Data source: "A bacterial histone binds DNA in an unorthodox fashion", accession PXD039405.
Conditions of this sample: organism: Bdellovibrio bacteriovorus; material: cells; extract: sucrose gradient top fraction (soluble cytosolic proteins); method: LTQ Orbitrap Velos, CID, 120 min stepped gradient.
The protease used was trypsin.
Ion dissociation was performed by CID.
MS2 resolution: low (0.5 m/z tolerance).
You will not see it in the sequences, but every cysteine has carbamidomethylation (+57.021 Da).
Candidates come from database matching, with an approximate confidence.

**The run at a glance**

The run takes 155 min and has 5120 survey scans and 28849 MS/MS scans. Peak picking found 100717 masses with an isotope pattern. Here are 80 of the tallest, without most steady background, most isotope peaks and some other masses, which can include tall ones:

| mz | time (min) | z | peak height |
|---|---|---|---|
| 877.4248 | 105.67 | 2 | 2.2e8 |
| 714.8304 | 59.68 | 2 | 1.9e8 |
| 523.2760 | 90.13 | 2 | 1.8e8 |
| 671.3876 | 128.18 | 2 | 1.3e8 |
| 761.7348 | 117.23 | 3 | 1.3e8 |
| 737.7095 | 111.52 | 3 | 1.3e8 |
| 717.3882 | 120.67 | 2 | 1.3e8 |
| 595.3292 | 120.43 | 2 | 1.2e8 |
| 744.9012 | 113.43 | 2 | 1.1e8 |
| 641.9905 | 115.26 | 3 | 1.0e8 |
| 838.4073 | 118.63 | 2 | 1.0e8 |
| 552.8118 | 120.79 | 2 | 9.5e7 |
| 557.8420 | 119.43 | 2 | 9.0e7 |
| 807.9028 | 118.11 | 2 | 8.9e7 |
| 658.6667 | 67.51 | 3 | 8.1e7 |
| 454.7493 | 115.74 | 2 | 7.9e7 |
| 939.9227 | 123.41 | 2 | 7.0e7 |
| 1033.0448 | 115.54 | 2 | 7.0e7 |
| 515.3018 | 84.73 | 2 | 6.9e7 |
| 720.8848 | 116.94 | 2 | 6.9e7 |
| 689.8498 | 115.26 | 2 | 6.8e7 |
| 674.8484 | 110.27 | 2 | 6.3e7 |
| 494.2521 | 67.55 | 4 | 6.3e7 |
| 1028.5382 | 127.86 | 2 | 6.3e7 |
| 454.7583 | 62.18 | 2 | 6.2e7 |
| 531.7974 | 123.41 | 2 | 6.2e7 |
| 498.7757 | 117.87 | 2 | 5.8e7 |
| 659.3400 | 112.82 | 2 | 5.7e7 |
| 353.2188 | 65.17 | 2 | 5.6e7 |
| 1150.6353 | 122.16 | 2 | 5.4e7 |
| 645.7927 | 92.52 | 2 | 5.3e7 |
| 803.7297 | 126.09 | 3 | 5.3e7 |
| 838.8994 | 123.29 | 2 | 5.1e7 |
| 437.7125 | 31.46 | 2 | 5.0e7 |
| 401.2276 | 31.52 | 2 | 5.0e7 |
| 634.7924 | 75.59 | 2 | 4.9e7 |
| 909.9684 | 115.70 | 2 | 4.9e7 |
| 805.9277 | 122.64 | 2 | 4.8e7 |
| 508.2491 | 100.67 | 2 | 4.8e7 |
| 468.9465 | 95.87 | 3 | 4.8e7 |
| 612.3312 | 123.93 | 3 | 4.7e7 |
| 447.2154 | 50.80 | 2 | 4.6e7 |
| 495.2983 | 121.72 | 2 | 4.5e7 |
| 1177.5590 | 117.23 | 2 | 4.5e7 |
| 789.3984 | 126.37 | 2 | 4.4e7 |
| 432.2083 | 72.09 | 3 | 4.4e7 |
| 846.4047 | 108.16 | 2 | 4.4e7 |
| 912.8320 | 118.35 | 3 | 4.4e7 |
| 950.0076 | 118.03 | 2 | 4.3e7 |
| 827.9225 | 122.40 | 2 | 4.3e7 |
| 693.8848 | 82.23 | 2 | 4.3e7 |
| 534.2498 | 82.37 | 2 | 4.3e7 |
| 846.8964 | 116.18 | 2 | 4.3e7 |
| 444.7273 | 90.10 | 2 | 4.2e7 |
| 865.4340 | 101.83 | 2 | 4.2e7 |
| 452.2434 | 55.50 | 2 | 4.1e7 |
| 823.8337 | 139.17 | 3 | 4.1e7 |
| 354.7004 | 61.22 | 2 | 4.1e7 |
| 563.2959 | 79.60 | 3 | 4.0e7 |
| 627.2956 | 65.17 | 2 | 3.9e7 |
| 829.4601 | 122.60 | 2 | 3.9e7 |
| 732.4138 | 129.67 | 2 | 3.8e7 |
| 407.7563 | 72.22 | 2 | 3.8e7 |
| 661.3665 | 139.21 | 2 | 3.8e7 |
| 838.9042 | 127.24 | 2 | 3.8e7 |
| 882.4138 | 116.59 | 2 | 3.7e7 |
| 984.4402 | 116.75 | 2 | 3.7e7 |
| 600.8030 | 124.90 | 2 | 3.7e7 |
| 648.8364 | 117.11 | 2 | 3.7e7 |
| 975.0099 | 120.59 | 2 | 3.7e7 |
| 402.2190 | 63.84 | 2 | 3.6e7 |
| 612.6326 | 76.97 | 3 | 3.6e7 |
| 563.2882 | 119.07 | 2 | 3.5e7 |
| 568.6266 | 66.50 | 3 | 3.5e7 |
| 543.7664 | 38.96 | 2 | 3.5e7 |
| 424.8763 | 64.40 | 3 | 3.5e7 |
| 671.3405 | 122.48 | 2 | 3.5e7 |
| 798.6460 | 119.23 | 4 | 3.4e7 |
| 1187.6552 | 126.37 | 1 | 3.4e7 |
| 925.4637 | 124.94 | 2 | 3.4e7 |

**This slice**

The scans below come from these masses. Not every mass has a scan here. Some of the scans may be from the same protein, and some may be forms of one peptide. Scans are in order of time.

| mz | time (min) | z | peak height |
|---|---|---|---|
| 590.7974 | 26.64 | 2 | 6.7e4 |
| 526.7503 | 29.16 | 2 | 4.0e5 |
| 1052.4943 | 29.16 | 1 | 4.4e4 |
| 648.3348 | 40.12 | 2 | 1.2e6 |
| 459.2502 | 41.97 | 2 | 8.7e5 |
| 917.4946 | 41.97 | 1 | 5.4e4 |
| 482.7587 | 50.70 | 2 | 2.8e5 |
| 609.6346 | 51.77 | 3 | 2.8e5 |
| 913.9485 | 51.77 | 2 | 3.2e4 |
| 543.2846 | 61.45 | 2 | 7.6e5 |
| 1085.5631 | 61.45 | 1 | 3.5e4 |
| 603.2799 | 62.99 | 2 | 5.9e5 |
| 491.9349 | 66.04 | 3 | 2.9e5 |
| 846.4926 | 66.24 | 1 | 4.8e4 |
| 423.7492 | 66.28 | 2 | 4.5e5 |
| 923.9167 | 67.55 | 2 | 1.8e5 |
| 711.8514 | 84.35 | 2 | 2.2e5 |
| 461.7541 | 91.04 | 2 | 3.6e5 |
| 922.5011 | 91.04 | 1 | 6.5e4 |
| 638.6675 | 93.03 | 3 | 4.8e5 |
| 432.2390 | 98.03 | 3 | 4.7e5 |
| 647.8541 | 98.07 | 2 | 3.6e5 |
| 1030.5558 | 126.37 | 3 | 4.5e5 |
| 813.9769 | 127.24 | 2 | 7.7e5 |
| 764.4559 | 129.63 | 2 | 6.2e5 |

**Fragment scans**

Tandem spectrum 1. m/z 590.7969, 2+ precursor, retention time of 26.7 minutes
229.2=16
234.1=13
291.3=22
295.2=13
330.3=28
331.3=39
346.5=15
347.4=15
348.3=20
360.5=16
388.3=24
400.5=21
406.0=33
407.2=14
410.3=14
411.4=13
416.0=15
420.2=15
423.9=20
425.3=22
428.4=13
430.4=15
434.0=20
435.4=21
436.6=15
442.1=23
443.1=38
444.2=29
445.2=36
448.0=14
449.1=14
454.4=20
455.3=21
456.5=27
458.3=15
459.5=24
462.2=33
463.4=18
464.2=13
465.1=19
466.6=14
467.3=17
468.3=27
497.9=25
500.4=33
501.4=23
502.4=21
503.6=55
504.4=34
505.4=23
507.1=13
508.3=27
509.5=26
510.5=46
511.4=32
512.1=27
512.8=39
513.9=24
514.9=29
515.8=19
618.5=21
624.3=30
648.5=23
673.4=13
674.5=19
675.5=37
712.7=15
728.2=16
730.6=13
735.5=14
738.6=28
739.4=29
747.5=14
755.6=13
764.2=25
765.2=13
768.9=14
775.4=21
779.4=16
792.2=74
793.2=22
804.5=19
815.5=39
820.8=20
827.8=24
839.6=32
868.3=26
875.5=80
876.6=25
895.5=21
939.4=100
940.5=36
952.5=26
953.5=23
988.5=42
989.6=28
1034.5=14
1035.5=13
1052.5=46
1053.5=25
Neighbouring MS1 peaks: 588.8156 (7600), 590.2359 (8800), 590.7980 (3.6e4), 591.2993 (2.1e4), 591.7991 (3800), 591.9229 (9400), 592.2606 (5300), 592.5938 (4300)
Putative peptide: KLAEDAM(+15.99)TASK
P(correct): 99%
From: Two-component response regulator (Bd2402, Q6MKI8)
Matched peaks: y2 = 234.1, b3-H2O = 295.2, b4-NH3 = 425.3, y6 = 624.3, y7 = 739.4, b7 = 775.4, y8 = 868.3, y9 = 939.4, y9 13C = 940.5, b10 = 1034.5, y10 = 1052.5, y10 13C = 1053.5

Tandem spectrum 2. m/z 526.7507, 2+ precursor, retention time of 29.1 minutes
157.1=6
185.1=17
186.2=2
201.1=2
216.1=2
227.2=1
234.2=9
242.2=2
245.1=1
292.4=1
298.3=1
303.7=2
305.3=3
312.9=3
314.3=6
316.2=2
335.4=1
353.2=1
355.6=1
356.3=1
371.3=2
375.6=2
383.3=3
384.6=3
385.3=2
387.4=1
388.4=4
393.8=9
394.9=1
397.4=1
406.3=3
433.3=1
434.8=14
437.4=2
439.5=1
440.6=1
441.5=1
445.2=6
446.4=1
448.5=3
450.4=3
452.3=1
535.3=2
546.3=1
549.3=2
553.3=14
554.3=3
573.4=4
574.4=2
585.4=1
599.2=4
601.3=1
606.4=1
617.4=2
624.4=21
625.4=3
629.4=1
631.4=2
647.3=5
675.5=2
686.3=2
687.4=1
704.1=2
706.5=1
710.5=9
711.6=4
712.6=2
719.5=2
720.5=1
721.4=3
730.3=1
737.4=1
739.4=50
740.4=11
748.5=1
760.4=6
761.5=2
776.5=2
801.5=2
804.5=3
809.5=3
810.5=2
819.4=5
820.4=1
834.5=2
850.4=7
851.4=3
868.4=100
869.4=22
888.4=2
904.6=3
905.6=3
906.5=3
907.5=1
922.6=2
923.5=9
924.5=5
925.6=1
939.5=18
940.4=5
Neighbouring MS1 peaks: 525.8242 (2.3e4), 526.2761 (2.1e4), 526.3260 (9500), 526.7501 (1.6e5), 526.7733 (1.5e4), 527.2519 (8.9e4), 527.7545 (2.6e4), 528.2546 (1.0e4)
Against scan 1, this peptide measures about 128.09 Da lighter. Recurring here: that scan's y2, y6, y7, y8 and y9. Shifted by that mass: that scan's b7 to 647.3 (b6 here), b10 to 906.5 (b9 here).
Putative peptide: LAEDAM(+15.99)TASK
P(correct): 99%
From: Two-component response regulator (Bd2402, Q6MKI8)
Matched peaks: a2 = 157.1, b2 = 185.1, y2 = 234.2, y3 = 305.3, b3 = 314.3, y4 = 406.3, y8^2 = 434.8, y5 = 553.3, y5 13C = 554.3, y6 = 624.4, y6 13C = 625.4, b6 = 647.3, y7-H2O = 721.4, y7 = 739.4, y7 13C = 740.4, b8-H2O = 801.5, b8 = 819.4, b8 13C = 820.4, y8-H2O = 850.4, y8 = 868.4, y8 13C = 869.4, b9-H2O = 888.4, b9 = 906.5, b9 13C = 907.5, y9 = 939.5, y9 13C = 940.4

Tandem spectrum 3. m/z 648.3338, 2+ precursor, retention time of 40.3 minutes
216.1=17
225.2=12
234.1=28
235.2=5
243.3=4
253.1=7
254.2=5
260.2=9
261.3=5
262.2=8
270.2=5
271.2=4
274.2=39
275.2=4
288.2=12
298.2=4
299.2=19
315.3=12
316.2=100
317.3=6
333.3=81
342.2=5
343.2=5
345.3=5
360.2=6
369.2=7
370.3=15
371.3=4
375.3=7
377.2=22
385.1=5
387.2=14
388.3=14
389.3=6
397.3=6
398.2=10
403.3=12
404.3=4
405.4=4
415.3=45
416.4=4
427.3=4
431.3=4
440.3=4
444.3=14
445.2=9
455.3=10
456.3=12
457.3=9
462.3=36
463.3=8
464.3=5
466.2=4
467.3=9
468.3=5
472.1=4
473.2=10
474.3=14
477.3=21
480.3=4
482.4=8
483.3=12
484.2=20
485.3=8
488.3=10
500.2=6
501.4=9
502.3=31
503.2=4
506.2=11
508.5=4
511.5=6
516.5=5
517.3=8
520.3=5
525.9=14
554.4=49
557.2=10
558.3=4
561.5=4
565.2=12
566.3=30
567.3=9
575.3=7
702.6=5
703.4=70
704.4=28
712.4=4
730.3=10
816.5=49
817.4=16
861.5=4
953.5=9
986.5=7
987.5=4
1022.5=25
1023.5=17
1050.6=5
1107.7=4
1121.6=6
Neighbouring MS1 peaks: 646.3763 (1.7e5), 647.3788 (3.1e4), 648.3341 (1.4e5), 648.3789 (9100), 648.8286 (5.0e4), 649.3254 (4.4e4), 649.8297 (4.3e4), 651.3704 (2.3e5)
Putative peptide: STGPHLHYEVR
P(correct): 90%
From: Cell wall-binding protein associated metalloendopeptidase (Bd0398, Q6MQR2)
Matched peaks: y2 = 274.2, y3 = 403.3, y3 13C = 404.3, b5-H2O = 462.3, b5-H2O 13C = 463.3, y7^2 = 477.3, b5 = 480.3, y8^2 = 525.9, y9^2 = 554.4, y4 = 566.3, y4 13C = 567.3, b6-H2O = 575.3, y5 = 703.4, y5 13C = 704.4, b7-H2O = 712.4, b7 = 730.3, y6 = 816.5, y6 13C = 817.4, y7 = 953.5, b9 = 1022.5, b9 13C = 1023.5, y8 = 1050.6, y9 = 1107.7, b10 = 1121.6

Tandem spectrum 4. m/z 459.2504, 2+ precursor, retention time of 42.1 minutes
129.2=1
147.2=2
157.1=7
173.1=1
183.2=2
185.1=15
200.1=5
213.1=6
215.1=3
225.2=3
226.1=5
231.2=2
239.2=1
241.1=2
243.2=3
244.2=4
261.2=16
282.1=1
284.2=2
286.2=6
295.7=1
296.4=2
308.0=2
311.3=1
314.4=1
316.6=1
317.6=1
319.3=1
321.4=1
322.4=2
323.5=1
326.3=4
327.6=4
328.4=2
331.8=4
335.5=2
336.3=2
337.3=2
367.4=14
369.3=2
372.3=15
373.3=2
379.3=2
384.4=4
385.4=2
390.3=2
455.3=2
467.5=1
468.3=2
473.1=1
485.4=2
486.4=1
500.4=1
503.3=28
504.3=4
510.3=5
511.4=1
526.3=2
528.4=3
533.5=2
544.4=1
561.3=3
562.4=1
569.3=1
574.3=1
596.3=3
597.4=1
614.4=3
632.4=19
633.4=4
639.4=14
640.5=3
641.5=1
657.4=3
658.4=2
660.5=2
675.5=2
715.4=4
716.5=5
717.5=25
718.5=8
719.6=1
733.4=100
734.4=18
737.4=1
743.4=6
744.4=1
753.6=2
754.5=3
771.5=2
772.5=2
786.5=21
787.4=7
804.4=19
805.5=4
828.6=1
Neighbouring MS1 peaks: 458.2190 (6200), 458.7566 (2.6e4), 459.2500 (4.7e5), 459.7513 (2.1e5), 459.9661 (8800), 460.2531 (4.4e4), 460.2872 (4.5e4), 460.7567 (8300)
Putative peptide: IATELENK
P(correct): 99%
From: Two-component response regulator (Bd2402, Q6MKI8)
Matched peaks: a2 = 157.1, b2 = 185.1, y2-NH3 = 244.2, y2 = 261.2, b3 = 286.2, y6^2 = 367.4, y3-H2O = 372.3, y3-H2O 13C = 373.3, y4 = 503.3, y4 13C = 504.3, b5-H2O = 510.3, b5-H2O 13C = 511.4, b5 = 528.4, y5-H2O = 614.4, y5 = 632.4, y5 13C = 633.4, b6-H2O = 639.4, b6-H2O 13C = 640.5, b6 = 657.4, y6-H2O = 715.4, y6 = 733.4, y6 13C = 734.4, a7 = 743.4, b7-NH3 = 754.5, y7-H2O = 786.5, y7 = 804.4, y7 13C = 805.5

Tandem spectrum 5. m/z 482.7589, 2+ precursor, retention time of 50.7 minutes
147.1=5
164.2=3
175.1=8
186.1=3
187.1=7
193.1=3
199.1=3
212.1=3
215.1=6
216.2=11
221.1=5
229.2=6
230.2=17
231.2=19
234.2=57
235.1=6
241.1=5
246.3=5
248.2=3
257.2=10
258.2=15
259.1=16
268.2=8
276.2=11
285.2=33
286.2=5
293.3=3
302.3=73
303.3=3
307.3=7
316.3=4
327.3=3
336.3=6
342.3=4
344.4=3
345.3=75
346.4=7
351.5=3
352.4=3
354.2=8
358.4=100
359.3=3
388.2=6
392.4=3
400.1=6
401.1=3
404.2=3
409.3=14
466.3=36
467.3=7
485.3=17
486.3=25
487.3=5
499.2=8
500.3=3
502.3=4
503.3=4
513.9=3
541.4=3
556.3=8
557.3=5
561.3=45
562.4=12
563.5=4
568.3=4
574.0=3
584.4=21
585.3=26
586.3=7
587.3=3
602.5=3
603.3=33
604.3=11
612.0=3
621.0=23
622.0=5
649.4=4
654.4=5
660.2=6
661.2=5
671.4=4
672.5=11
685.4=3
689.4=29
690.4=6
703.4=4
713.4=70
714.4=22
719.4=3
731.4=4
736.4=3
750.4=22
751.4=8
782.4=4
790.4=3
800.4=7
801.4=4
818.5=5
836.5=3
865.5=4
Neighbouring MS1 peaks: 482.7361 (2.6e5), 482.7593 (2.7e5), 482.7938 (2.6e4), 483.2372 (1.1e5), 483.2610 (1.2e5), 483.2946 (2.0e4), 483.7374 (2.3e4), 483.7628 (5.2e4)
Putative peptide: QFQVVESK
P(correct): 99%
From: Cell wall-binding protein associated metalloendopeptidase (Bd0398, Q6MQR2)
Matched peaks: y1 = 147.1, y2-H2O = 216.2, y2 = 234.2, a2 = 248.2, b2-H2O = 258.2, b2-NH3 = 259.1, b2 = 276.2, y6^2 = 345.3, b3 = 404.2, b4-H2O = 485.3, b4-NH3 = 486.3, b4-NH3 13C = 487.3, b4 = 503.3, y5 = 561.3, y5 13C = 562.4, b5-H2O = 584.4, b5-NH3 = 585.3, b5-NH3 13C = 586.3, y6-H2O = 671.4, y6-NH3 = 672.5, y6 = 689.4, y6 13C = 690.4, b6-H2O = 713.4, b6 = 731.4, b7-H2O = 800.4, y7 = 836.5

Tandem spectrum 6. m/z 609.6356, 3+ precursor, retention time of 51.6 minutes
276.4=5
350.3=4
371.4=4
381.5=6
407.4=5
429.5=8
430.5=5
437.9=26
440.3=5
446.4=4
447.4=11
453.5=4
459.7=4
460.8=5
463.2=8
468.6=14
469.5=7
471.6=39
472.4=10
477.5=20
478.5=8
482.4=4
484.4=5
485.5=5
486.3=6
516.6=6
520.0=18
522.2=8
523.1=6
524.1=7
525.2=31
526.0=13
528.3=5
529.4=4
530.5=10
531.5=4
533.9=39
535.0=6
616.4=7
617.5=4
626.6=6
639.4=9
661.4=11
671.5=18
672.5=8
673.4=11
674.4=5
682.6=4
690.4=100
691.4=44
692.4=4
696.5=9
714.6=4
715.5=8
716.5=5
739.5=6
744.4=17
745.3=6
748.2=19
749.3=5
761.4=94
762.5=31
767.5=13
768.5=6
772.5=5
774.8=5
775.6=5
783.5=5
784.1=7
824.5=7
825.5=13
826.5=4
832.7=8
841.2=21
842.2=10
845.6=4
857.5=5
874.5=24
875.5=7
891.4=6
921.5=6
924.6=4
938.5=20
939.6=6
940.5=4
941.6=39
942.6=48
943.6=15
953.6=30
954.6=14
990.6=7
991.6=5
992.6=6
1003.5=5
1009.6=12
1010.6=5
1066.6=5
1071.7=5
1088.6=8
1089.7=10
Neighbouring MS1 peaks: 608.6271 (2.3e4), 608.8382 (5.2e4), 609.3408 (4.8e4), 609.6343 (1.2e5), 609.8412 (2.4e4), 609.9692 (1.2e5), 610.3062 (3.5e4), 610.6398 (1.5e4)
Putative peptide: KPLNDQAGELANENADK
P(correct): 99%
From: Cell wall-binding protein associated metalloendopeptidase (Bd0398, Q6MQR2)
Matched peaks: y8^2 = 437.9, y4 = 447.4, b9^2 = 477.5, b10^2 = 533.9, y6-NH3 = 673.4, y6-NH3 13C = 674.4, y6 = 690.4, y6 13C = 691.4, b6 = 696.5, y7-NH3 = 744.4, y7-NH3 13C = 745.3, b14^2 = 748.2, y7 = 761.4, y7 13C = 762.5, b7 = 767.5, b7 13C = 768.5, b15^2 = 783.5, b8 = 824.5, b16^2 or y16-H2O^2 = 841.2, y8 = 874.5, y8 13C = 875.5, b9 = 953.6, b9 13C = 954.6, y9 = 1003.5, b10 = 1066.6

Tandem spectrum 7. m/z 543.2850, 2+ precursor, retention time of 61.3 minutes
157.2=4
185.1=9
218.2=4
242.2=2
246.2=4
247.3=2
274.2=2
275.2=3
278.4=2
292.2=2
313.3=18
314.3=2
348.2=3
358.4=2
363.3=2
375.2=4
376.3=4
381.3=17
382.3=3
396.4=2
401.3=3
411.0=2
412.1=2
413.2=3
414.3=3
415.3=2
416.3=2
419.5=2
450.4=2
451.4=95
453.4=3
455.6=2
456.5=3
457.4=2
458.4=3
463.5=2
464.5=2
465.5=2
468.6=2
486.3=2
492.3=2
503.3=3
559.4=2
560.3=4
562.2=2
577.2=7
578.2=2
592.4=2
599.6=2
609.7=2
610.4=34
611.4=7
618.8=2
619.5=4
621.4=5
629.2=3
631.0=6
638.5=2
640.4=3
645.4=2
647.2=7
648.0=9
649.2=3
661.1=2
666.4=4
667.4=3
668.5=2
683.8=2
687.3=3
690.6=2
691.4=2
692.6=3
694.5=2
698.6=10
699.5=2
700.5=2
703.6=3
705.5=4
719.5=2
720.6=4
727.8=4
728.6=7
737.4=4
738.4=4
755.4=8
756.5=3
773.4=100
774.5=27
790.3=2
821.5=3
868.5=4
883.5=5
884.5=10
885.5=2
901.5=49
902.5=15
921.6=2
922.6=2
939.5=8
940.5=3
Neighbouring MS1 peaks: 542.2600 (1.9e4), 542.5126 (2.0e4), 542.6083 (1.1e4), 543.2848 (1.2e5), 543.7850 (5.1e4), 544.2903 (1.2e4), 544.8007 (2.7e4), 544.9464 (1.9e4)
Putative peptide: ALQYTQYAK
P(correct): 99%
From: Two-component response regulator (Bd2402, Q6MKI8)
Matched peaks: a2 = 157.2, b2 = 185.1, y2 = 218.2, b3 = 313.3, y3 = 381.3, y3 13C = 382.3, y7^2 = 451.4, b4-H2O = 458.4, b5-NH3 = 560.3, y5-H2O = 592.4, y5 = 610.4, y5 13C = 611.4, b6 = 705.5, y6-H2O = 755.4, y6 = 773.4, y6 13C = 774.5, b7 = 868.5, y7-H2O = 883.5, y7-NH3 = 884.5, y7-NH3 13C = 885.5, y7 = 901.5, y7 13C = 902.5, b8-H2O = 921.6, b8 = 939.5, b8 13C = 940.5

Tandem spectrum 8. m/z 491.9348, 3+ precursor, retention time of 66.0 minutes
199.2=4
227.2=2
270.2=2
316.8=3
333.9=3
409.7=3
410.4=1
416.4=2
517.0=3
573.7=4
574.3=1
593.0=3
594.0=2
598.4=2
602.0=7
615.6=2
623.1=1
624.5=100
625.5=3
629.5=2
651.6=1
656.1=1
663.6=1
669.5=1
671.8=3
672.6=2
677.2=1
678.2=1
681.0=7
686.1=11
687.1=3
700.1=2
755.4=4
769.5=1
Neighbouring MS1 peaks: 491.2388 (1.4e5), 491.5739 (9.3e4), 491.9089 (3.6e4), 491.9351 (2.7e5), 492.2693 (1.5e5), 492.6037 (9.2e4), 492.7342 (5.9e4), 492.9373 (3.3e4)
Putative peptide: LITNVDADDRITK
P(correct): 99%
From: Cell wall-binding protein associated metalloendopeptidase (Bd0398, Q6MQR2)
Matched peaks: y5^2 = 316.8, y7^2 = 409.7, y10^2 = 573.7, y11^2 = 624.5, y12-H2O^2 = 671.8, y12^2 = 681.0

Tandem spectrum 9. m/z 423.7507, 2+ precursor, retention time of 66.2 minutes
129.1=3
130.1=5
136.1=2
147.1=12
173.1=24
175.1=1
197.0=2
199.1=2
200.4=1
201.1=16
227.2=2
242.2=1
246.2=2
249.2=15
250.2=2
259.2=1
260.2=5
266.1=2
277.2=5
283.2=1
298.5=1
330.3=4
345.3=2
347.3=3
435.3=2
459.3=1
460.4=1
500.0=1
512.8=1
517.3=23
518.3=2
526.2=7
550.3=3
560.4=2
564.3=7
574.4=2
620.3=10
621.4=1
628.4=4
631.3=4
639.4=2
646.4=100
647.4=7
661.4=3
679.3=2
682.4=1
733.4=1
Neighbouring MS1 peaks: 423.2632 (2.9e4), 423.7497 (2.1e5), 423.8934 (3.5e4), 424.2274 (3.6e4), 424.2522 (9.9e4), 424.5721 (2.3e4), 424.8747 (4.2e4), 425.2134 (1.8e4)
Putative peptide: SLEGLTVK
P(correct): 99%
From: Two-component response regulator (Bd2402, Q6MKI8)
Matched peaks: y1-H2O = 129.1, y1-NH3 = 130.1, y1 = 147.1, a2 = 173.1, b2 = 201.1, y2 = 246.2, y3 = 347.3, y5 = 517.3, y5 13C = 518.3, y6-H2O = 628.4, y6 = 646.4, y6 13C = 647.4

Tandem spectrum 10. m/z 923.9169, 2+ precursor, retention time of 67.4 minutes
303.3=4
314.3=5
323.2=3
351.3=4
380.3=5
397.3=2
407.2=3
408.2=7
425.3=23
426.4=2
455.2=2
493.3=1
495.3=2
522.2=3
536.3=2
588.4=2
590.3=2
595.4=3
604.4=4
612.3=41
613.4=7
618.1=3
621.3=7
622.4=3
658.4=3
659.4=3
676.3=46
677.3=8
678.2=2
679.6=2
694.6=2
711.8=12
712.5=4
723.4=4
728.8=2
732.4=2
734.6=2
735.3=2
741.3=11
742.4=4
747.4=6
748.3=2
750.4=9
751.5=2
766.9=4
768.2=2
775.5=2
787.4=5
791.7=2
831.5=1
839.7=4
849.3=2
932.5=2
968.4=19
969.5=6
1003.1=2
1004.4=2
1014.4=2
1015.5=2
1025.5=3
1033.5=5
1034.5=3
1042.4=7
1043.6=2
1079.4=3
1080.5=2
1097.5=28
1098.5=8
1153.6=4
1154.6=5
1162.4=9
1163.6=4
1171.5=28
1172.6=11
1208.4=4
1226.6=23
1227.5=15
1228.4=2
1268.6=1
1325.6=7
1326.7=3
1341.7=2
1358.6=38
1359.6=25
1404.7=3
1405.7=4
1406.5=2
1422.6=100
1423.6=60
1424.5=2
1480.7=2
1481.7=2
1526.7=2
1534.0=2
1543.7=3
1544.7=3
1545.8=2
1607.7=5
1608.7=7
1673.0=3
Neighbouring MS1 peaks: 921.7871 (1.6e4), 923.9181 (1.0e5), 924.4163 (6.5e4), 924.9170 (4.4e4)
Putative peptide: PAAGQPVEEYEPM(+15.99)EQR
P(correct): 99%
From: Cell wall-binding protein associated metalloendopeptidase (Bd0398, Q6MQR2)
Matched peaks: y2 = 303.3, b5-H2O = 407.2, b5-NH3 = 408.2, b5 = 425.3, b5 13C = 426.4, b6 = 522.2, b7-NH3 = 604.4, b7 = 621.3, b7 13C = 622.4, y5 = 676.3, y5 13C = 677.3, y11^2 = 711.8, b8-H2O = 732.4, b8 = 750.4, b8 13C = 751.5, y6-H2O = 787.4, y7 = 968.4, y7 13C = 969.5, b10-NH3 = 1025.5, b10 = 1042.4, b10 13C = 1043.6, y8-H2O = 1079.4, y8 = 1097.5, y8 13C = 1098.5, b11-H2O = 1153.6, b11 = 1171.5, b11 13C = 1172.6, y9-H2O = 1208.4, y9 = 1226.6, y9 13C = 1227.5, b12 = 1268.6, y10 = 1325.6, y10 13C = 1326.7, y11-H2O = 1404.7, y11-NH3 = 1405.7, y11-NH3 13C = 1406.5, y11 = 1422.6, y11 13C = 1423.6, b14 = 1544.7, b14 13C = 1545.8, y13 = 1607.7

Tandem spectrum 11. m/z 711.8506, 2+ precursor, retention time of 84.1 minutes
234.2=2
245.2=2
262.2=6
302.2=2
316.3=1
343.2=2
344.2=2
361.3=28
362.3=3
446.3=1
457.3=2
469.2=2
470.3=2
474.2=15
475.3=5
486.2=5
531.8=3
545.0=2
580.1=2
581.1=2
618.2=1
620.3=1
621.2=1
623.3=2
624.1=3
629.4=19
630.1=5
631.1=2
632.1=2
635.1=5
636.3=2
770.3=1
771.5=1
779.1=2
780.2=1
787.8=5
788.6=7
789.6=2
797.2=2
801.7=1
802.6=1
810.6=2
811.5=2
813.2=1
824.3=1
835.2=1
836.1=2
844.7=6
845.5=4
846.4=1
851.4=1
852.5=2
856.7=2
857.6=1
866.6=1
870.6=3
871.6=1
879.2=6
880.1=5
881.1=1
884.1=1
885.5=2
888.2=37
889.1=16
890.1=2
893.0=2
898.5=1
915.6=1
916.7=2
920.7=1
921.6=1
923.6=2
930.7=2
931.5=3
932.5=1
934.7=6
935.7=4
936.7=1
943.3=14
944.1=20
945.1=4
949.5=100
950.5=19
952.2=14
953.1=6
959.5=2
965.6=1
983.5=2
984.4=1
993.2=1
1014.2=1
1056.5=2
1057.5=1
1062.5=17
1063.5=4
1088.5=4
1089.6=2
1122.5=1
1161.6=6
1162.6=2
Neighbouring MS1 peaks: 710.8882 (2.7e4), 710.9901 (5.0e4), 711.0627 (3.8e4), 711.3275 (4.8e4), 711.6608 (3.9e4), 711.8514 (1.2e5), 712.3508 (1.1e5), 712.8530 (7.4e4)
Putative peptide: NFVIPSESM(+15.99)TPGK
P(correct): 99%
From: Probable short-chain dehydrogenase (Bd3130, Q6MIM4)
Matched peaks: b2 = 262.2, b3-NH3 = 344.2, b3 = 361.3, b3 13C = 362.3, b4 = 474.2, y10^2 = 531.8, y8 = 852.5, y9-H2O = 931.5, y9-H2O 13C = 932.5, y9 = 949.5, y9 13C = 950.5, y10 = 1062.5, y10 13C = 1063.5, y11 = 1161.6, y11 13C = 1162.6

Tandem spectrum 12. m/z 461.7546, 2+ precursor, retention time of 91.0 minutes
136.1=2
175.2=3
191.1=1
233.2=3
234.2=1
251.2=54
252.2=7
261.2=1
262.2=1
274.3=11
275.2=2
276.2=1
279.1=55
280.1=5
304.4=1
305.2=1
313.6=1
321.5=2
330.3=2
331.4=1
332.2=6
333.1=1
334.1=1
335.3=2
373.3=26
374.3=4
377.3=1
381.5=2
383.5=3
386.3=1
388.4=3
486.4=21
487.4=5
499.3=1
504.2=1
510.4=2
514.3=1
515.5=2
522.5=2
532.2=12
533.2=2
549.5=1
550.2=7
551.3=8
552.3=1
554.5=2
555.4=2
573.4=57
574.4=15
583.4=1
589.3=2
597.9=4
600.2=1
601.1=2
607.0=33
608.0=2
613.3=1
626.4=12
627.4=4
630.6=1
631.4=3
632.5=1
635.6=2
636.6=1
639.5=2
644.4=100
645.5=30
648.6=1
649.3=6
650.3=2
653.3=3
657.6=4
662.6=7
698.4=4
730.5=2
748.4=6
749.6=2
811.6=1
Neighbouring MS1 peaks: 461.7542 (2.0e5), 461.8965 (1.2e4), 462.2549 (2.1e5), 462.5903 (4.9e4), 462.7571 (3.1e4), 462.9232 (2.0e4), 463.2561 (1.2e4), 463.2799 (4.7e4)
Putative peptide: DYASLVVR
P(correct): 99%
From: Cell wall-binding protein associated metalloendopeptidase (Bd0398, Q6MQR2)
Matched peaks: y1 = 175.2, a2 = 251.2, y2 = 274.3, b2 = 279.1, b3-H2O = 332.2, y3 = 373.3, y3 13C = 374.3, y4 = 486.4, y4 13C = 487.4, b5-H2O = 532.2, b5-H2O 13C = 533.2, b5 = 550.2, y5 = 573.4, y5 13C = 574.4, y6-H2O = 626.4, b6-H2O = 631.4, b6-H2O 13C = 632.5, y6 = 644.4, y6 13C = 645.5, b6 = 649.3, b6 13C = 650.3, b7 = 748.4

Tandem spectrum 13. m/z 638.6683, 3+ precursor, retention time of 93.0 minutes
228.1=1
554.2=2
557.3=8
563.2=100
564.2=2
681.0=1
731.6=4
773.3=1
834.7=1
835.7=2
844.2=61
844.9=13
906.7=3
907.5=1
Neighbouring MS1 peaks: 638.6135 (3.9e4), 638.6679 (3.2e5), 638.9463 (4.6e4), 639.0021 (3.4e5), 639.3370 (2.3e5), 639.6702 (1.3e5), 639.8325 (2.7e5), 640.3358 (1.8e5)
Putative peptide: LNPQTQQLHLYSSWAK
P(correct): 60%
From: Two-component response regulator (Bd2402, Q6MKI8), if the peptide is right
Matched peaks: b2 = 228.1, y14^3 = 563.2, y12^2 = 731.6, y14^2 = 844.2

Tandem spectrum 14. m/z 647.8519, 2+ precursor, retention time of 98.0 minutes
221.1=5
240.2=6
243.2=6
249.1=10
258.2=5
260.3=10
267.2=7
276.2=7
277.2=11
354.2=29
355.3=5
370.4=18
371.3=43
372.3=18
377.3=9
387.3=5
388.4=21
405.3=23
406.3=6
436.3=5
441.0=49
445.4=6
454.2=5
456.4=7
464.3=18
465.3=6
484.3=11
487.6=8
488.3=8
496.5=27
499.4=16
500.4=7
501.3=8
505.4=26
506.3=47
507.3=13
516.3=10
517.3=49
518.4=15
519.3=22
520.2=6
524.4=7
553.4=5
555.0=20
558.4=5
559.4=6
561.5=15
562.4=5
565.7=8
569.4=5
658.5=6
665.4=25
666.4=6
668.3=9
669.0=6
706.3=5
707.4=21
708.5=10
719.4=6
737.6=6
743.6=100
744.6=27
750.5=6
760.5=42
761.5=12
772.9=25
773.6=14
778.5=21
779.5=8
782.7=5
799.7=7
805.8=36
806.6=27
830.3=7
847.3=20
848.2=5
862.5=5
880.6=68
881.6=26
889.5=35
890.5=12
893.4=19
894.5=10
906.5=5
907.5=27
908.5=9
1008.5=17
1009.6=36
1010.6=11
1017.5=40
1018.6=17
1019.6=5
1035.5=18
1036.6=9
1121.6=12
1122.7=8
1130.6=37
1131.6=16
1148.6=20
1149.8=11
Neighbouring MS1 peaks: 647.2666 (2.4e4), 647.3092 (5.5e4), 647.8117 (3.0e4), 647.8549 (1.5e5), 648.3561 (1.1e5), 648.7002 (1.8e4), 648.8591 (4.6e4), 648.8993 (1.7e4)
Putative peptide: EGVEHLLEQIK
P(correct): 99%
From: Probable short-chain dehydrogenase (Bd3130, Q6MIM4)
Matched peaks: y2-NH3 = 243.2, a3 = 258.2, y2 = 260.3, y3-H2O = 370.4, a4 = 387.3, y3 = 388.4, y7^2 = 441.0, y4-H2O = 499.4, y8^2 = 505.4, y4 = 517.3, y4 13C = 518.4, y9^2 = 555.0, b6 = 665.4, b6 13C = 666.4, y6 = 743.6, y6 13C = 744.6, b7-H2O = 760.5, b7-H2O 13C = 761.5, b7 = 778.5, b7 13C = 779.5, y7-H2O = 862.5, y7 = 880.6, y7 13C = 881.6, b8-H2O = 889.5, b8-H2O 13C = 890.5, b8 = 907.5, b8 13C = 908.5, y8 = 1009.6, y8 13C = 1010.6, b9-H2O = 1017.5, b9 = 1035.5, b9 13C = 1036.6, b10-H2O = 1130.6, b10 = 1148.6, b10 13C = 1149.8

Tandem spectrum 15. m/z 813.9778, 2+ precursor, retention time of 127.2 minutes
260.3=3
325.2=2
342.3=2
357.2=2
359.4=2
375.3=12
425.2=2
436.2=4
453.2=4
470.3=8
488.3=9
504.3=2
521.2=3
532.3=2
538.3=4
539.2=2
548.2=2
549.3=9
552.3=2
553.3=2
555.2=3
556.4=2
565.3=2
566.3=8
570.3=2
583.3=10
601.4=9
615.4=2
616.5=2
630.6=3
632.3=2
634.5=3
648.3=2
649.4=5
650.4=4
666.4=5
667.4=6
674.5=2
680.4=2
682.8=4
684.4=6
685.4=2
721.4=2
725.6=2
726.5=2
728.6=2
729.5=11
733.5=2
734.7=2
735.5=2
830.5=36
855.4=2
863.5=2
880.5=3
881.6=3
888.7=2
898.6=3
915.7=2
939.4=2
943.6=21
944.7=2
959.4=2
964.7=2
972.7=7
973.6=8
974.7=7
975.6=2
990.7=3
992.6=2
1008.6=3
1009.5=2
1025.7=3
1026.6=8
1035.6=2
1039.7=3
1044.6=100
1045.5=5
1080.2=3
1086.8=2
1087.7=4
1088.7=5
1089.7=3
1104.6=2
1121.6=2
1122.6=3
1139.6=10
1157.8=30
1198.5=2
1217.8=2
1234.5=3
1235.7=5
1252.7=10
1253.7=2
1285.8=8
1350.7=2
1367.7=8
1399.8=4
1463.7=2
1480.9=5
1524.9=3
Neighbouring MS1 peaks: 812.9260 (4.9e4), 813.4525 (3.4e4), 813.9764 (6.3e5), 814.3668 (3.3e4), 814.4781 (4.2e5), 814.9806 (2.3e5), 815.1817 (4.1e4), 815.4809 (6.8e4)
Putative peptide: LNNQITLTQLLDIK
P(correct): 99%
From: Two-component response regulator (Bd2402, Q6MKI8)
Matched peaks: y2 = 260.3, y3-H2O = 357.2, y3 = 375.3, b4-NH3 = 453.2, y4 = 488.3, b5-H2O = 565.3, b5-NH3 = 566.3, b5 = 583.3, y5 = 601.4, b6-H2O = 666.4, b6-NH3 = 667.4, b6 = 684.4, b6 13C = 685.4, y6 = 729.5, y7 = 830.5, b8-H2O = 880.5, b8 = 898.6, y8 = 943.6, y8 13C = 944.7, b9-H2O = 1008.6, b9 = 1026.6, y9 = 1044.6, y9 13C = 1045.5, b10-H2O = 1121.6, b10-NH3 = 1122.6, b10 = 1139.6, y10 = 1157.8, b11-NH3 = 1235.7, b11 = 1252.7, b11 13C = 1253.7, y11 = 1285.8, b12 = 1367.7, y12 = 1399.8, b13-NH3 = 1463.7, b13 = 1480.9

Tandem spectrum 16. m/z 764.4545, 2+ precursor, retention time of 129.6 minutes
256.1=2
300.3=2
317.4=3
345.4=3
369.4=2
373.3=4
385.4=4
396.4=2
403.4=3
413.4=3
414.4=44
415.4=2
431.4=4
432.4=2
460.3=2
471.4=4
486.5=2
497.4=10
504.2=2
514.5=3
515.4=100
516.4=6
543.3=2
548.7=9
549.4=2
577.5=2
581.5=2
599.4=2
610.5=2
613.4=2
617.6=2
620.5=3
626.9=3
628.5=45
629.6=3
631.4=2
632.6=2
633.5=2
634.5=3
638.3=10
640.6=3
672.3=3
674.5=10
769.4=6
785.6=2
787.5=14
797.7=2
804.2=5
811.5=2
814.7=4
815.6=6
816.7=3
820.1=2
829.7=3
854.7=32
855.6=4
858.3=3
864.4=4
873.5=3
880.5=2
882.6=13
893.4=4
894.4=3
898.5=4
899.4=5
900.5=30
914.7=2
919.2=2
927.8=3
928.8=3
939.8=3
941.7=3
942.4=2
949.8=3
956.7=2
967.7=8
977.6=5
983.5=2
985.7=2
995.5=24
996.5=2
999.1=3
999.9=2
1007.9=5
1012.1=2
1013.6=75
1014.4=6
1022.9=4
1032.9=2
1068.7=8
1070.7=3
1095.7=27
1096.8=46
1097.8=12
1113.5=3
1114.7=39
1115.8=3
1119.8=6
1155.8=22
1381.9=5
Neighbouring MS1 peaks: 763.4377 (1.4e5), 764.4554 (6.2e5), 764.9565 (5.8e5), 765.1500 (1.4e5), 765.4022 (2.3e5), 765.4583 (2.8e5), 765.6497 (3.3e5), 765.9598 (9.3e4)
Putative peptide: DTGVSTLLLITPGIK
P(correct): 99%
From: Probable short-chain dehydrogenase (Bd3130, Q6MIM4)
Matched peaks: y3-NH3 = 300.3, y3 = 317.4, b4 = 373.3, y4 = 414.4, y4 13C = 415.4, b5 = 460.3, y5-H2O = 497.4, y5 = 515.4, y5 13C = 516.4, b6-H2O = 543.3, y6-H2O = 610.5, y6 = 628.5, y6 13C = 629.6, b7 = 674.5, b8-H2O = 769.4, b8 = 787.5, y8 = 854.7, y8 13C = 855.6, b9-H2O = 882.6, b9 = 900.5, y9 = 967.7, b10-H2O = 995.5, b10-H2O 13C = 996.5, b10 = 1013.6, b10 13C = 1014.4, y10 = 1068.7, b11-H2O = 1096.8, b11-H2O 13C = 1097.8, b11 = 1114.7, b11 13C = 1115.8, y11 = 1155.8, b14 = 1381.9

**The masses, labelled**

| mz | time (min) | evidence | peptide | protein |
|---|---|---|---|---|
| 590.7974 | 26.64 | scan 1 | KLAEDAM(+15.99)TASK | Two-component response regulator (Q6MKI8) |
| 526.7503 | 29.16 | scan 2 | LAEDAM(+15.99)TASK | Two-component response regulator (Q6MKI8) |
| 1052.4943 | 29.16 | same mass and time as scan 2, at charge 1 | LAEDAM(+15.99)TASK | Two-component response regulator (Q6MKI8) |
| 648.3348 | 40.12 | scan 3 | STGPHLHYEVR | Cell wall-binding protein associated metalloendopeptidase (Q6MQR2) |
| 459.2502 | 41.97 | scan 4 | IATELENK | Two-component response regulator (Q6MKI8) |
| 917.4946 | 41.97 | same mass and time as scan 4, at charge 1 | IATELENK | Two-component response regulator (Q6MKI8) |
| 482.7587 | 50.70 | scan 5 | QFQVVESK | Cell wall-binding protein associated metalloendopeptidase (Q6MQR2) |
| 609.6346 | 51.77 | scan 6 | KPLNDQAGELANENADK | Cell wall-binding protein associated metalloendopeptidase (Q6MQR2) |
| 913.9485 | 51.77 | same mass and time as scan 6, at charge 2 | KPLNDQAGELANENADK | Cell wall-binding protein associated metalloendopeptidase (Q6MQR2) |
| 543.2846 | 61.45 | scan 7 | ALQYTQYAK | Two-component response regulator (Q6MKI8) |
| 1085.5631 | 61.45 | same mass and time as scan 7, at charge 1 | ALQYTQYAK | Two-component response regulator (Q6MKI8) |
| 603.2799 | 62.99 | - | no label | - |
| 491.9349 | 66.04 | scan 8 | LITNVDADDRITK | Cell wall-binding protein associated metalloendopeptidase (Q6MQR2) |
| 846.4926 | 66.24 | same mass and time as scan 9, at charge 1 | SLEGLTVK | Two-component response regulator (Q6MKI8) |
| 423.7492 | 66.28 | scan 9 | SLEGLTVK | Two-component response regulator (Q6MKI8) |
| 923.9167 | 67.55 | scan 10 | PAAGQPVEEYEPM(+15.99)EQR | Cell wall-binding protein associated metalloendopeptidase (Q6MQR2) |
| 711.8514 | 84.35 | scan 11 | NFVIPSESM(+15.99)TPGK | Probable short-chain dehydrogenase (Q6MIM4) |
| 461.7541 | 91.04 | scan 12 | DYASLVVR | Cell wall-binding protein associated metalloendopeptidase (Q6MQR2) |
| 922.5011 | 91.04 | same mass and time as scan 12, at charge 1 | DYASLVVR | Cell wall-binding protein associated metalloendopeptidase (Q6MQR2) |
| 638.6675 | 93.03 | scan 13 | LNPQTQQLHLYSSWAK (uncertain) | Two-component response regulator (Q6MKI8), if the peptide is right |
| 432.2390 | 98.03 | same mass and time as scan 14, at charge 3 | EGVEHLLEQIK | Probable short-chain dehydrogenase (Q6MIM4) |
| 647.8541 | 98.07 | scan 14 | EGVEHLLEQIK | Probable short-chain dehydrogenase (Q6MIM4) |
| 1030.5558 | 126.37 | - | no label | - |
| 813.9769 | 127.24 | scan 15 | LNNQITLTQLLDIK | Two-component response regulator (Q6MKI8) |
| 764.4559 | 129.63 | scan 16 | DTGVSTLLLITPGIK | Probable short-chain dehydrogenase (Q6MIM4) |

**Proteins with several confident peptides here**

- Scans 1, 2, 4, 7, 9 and 15: 6 peptides of Two-component response regulator (Bd2402, Q6MKI8). These scans cover residues 348-369, 410-417, 466-476 and 509-517 of its 642 residues. Scan 13 may belong here too.
- Scans 3, 5, 6, 8, 10 and 12: 6 peptides of Cell wall-binding protein associated metalloendopeptidase (Bd0398, Q6MQR2). These scans cover residues 72-79, 99-111, 118-133, 150-174 and 309-319 of its 334 residues.
- Scans 11, 14 and 16: 3 peptides of Probable short-chain dehydrogenase (Bd3130, Q6MIM4). These scans cover residues 66-76, 171-185 and 199-211 of its 258 residues.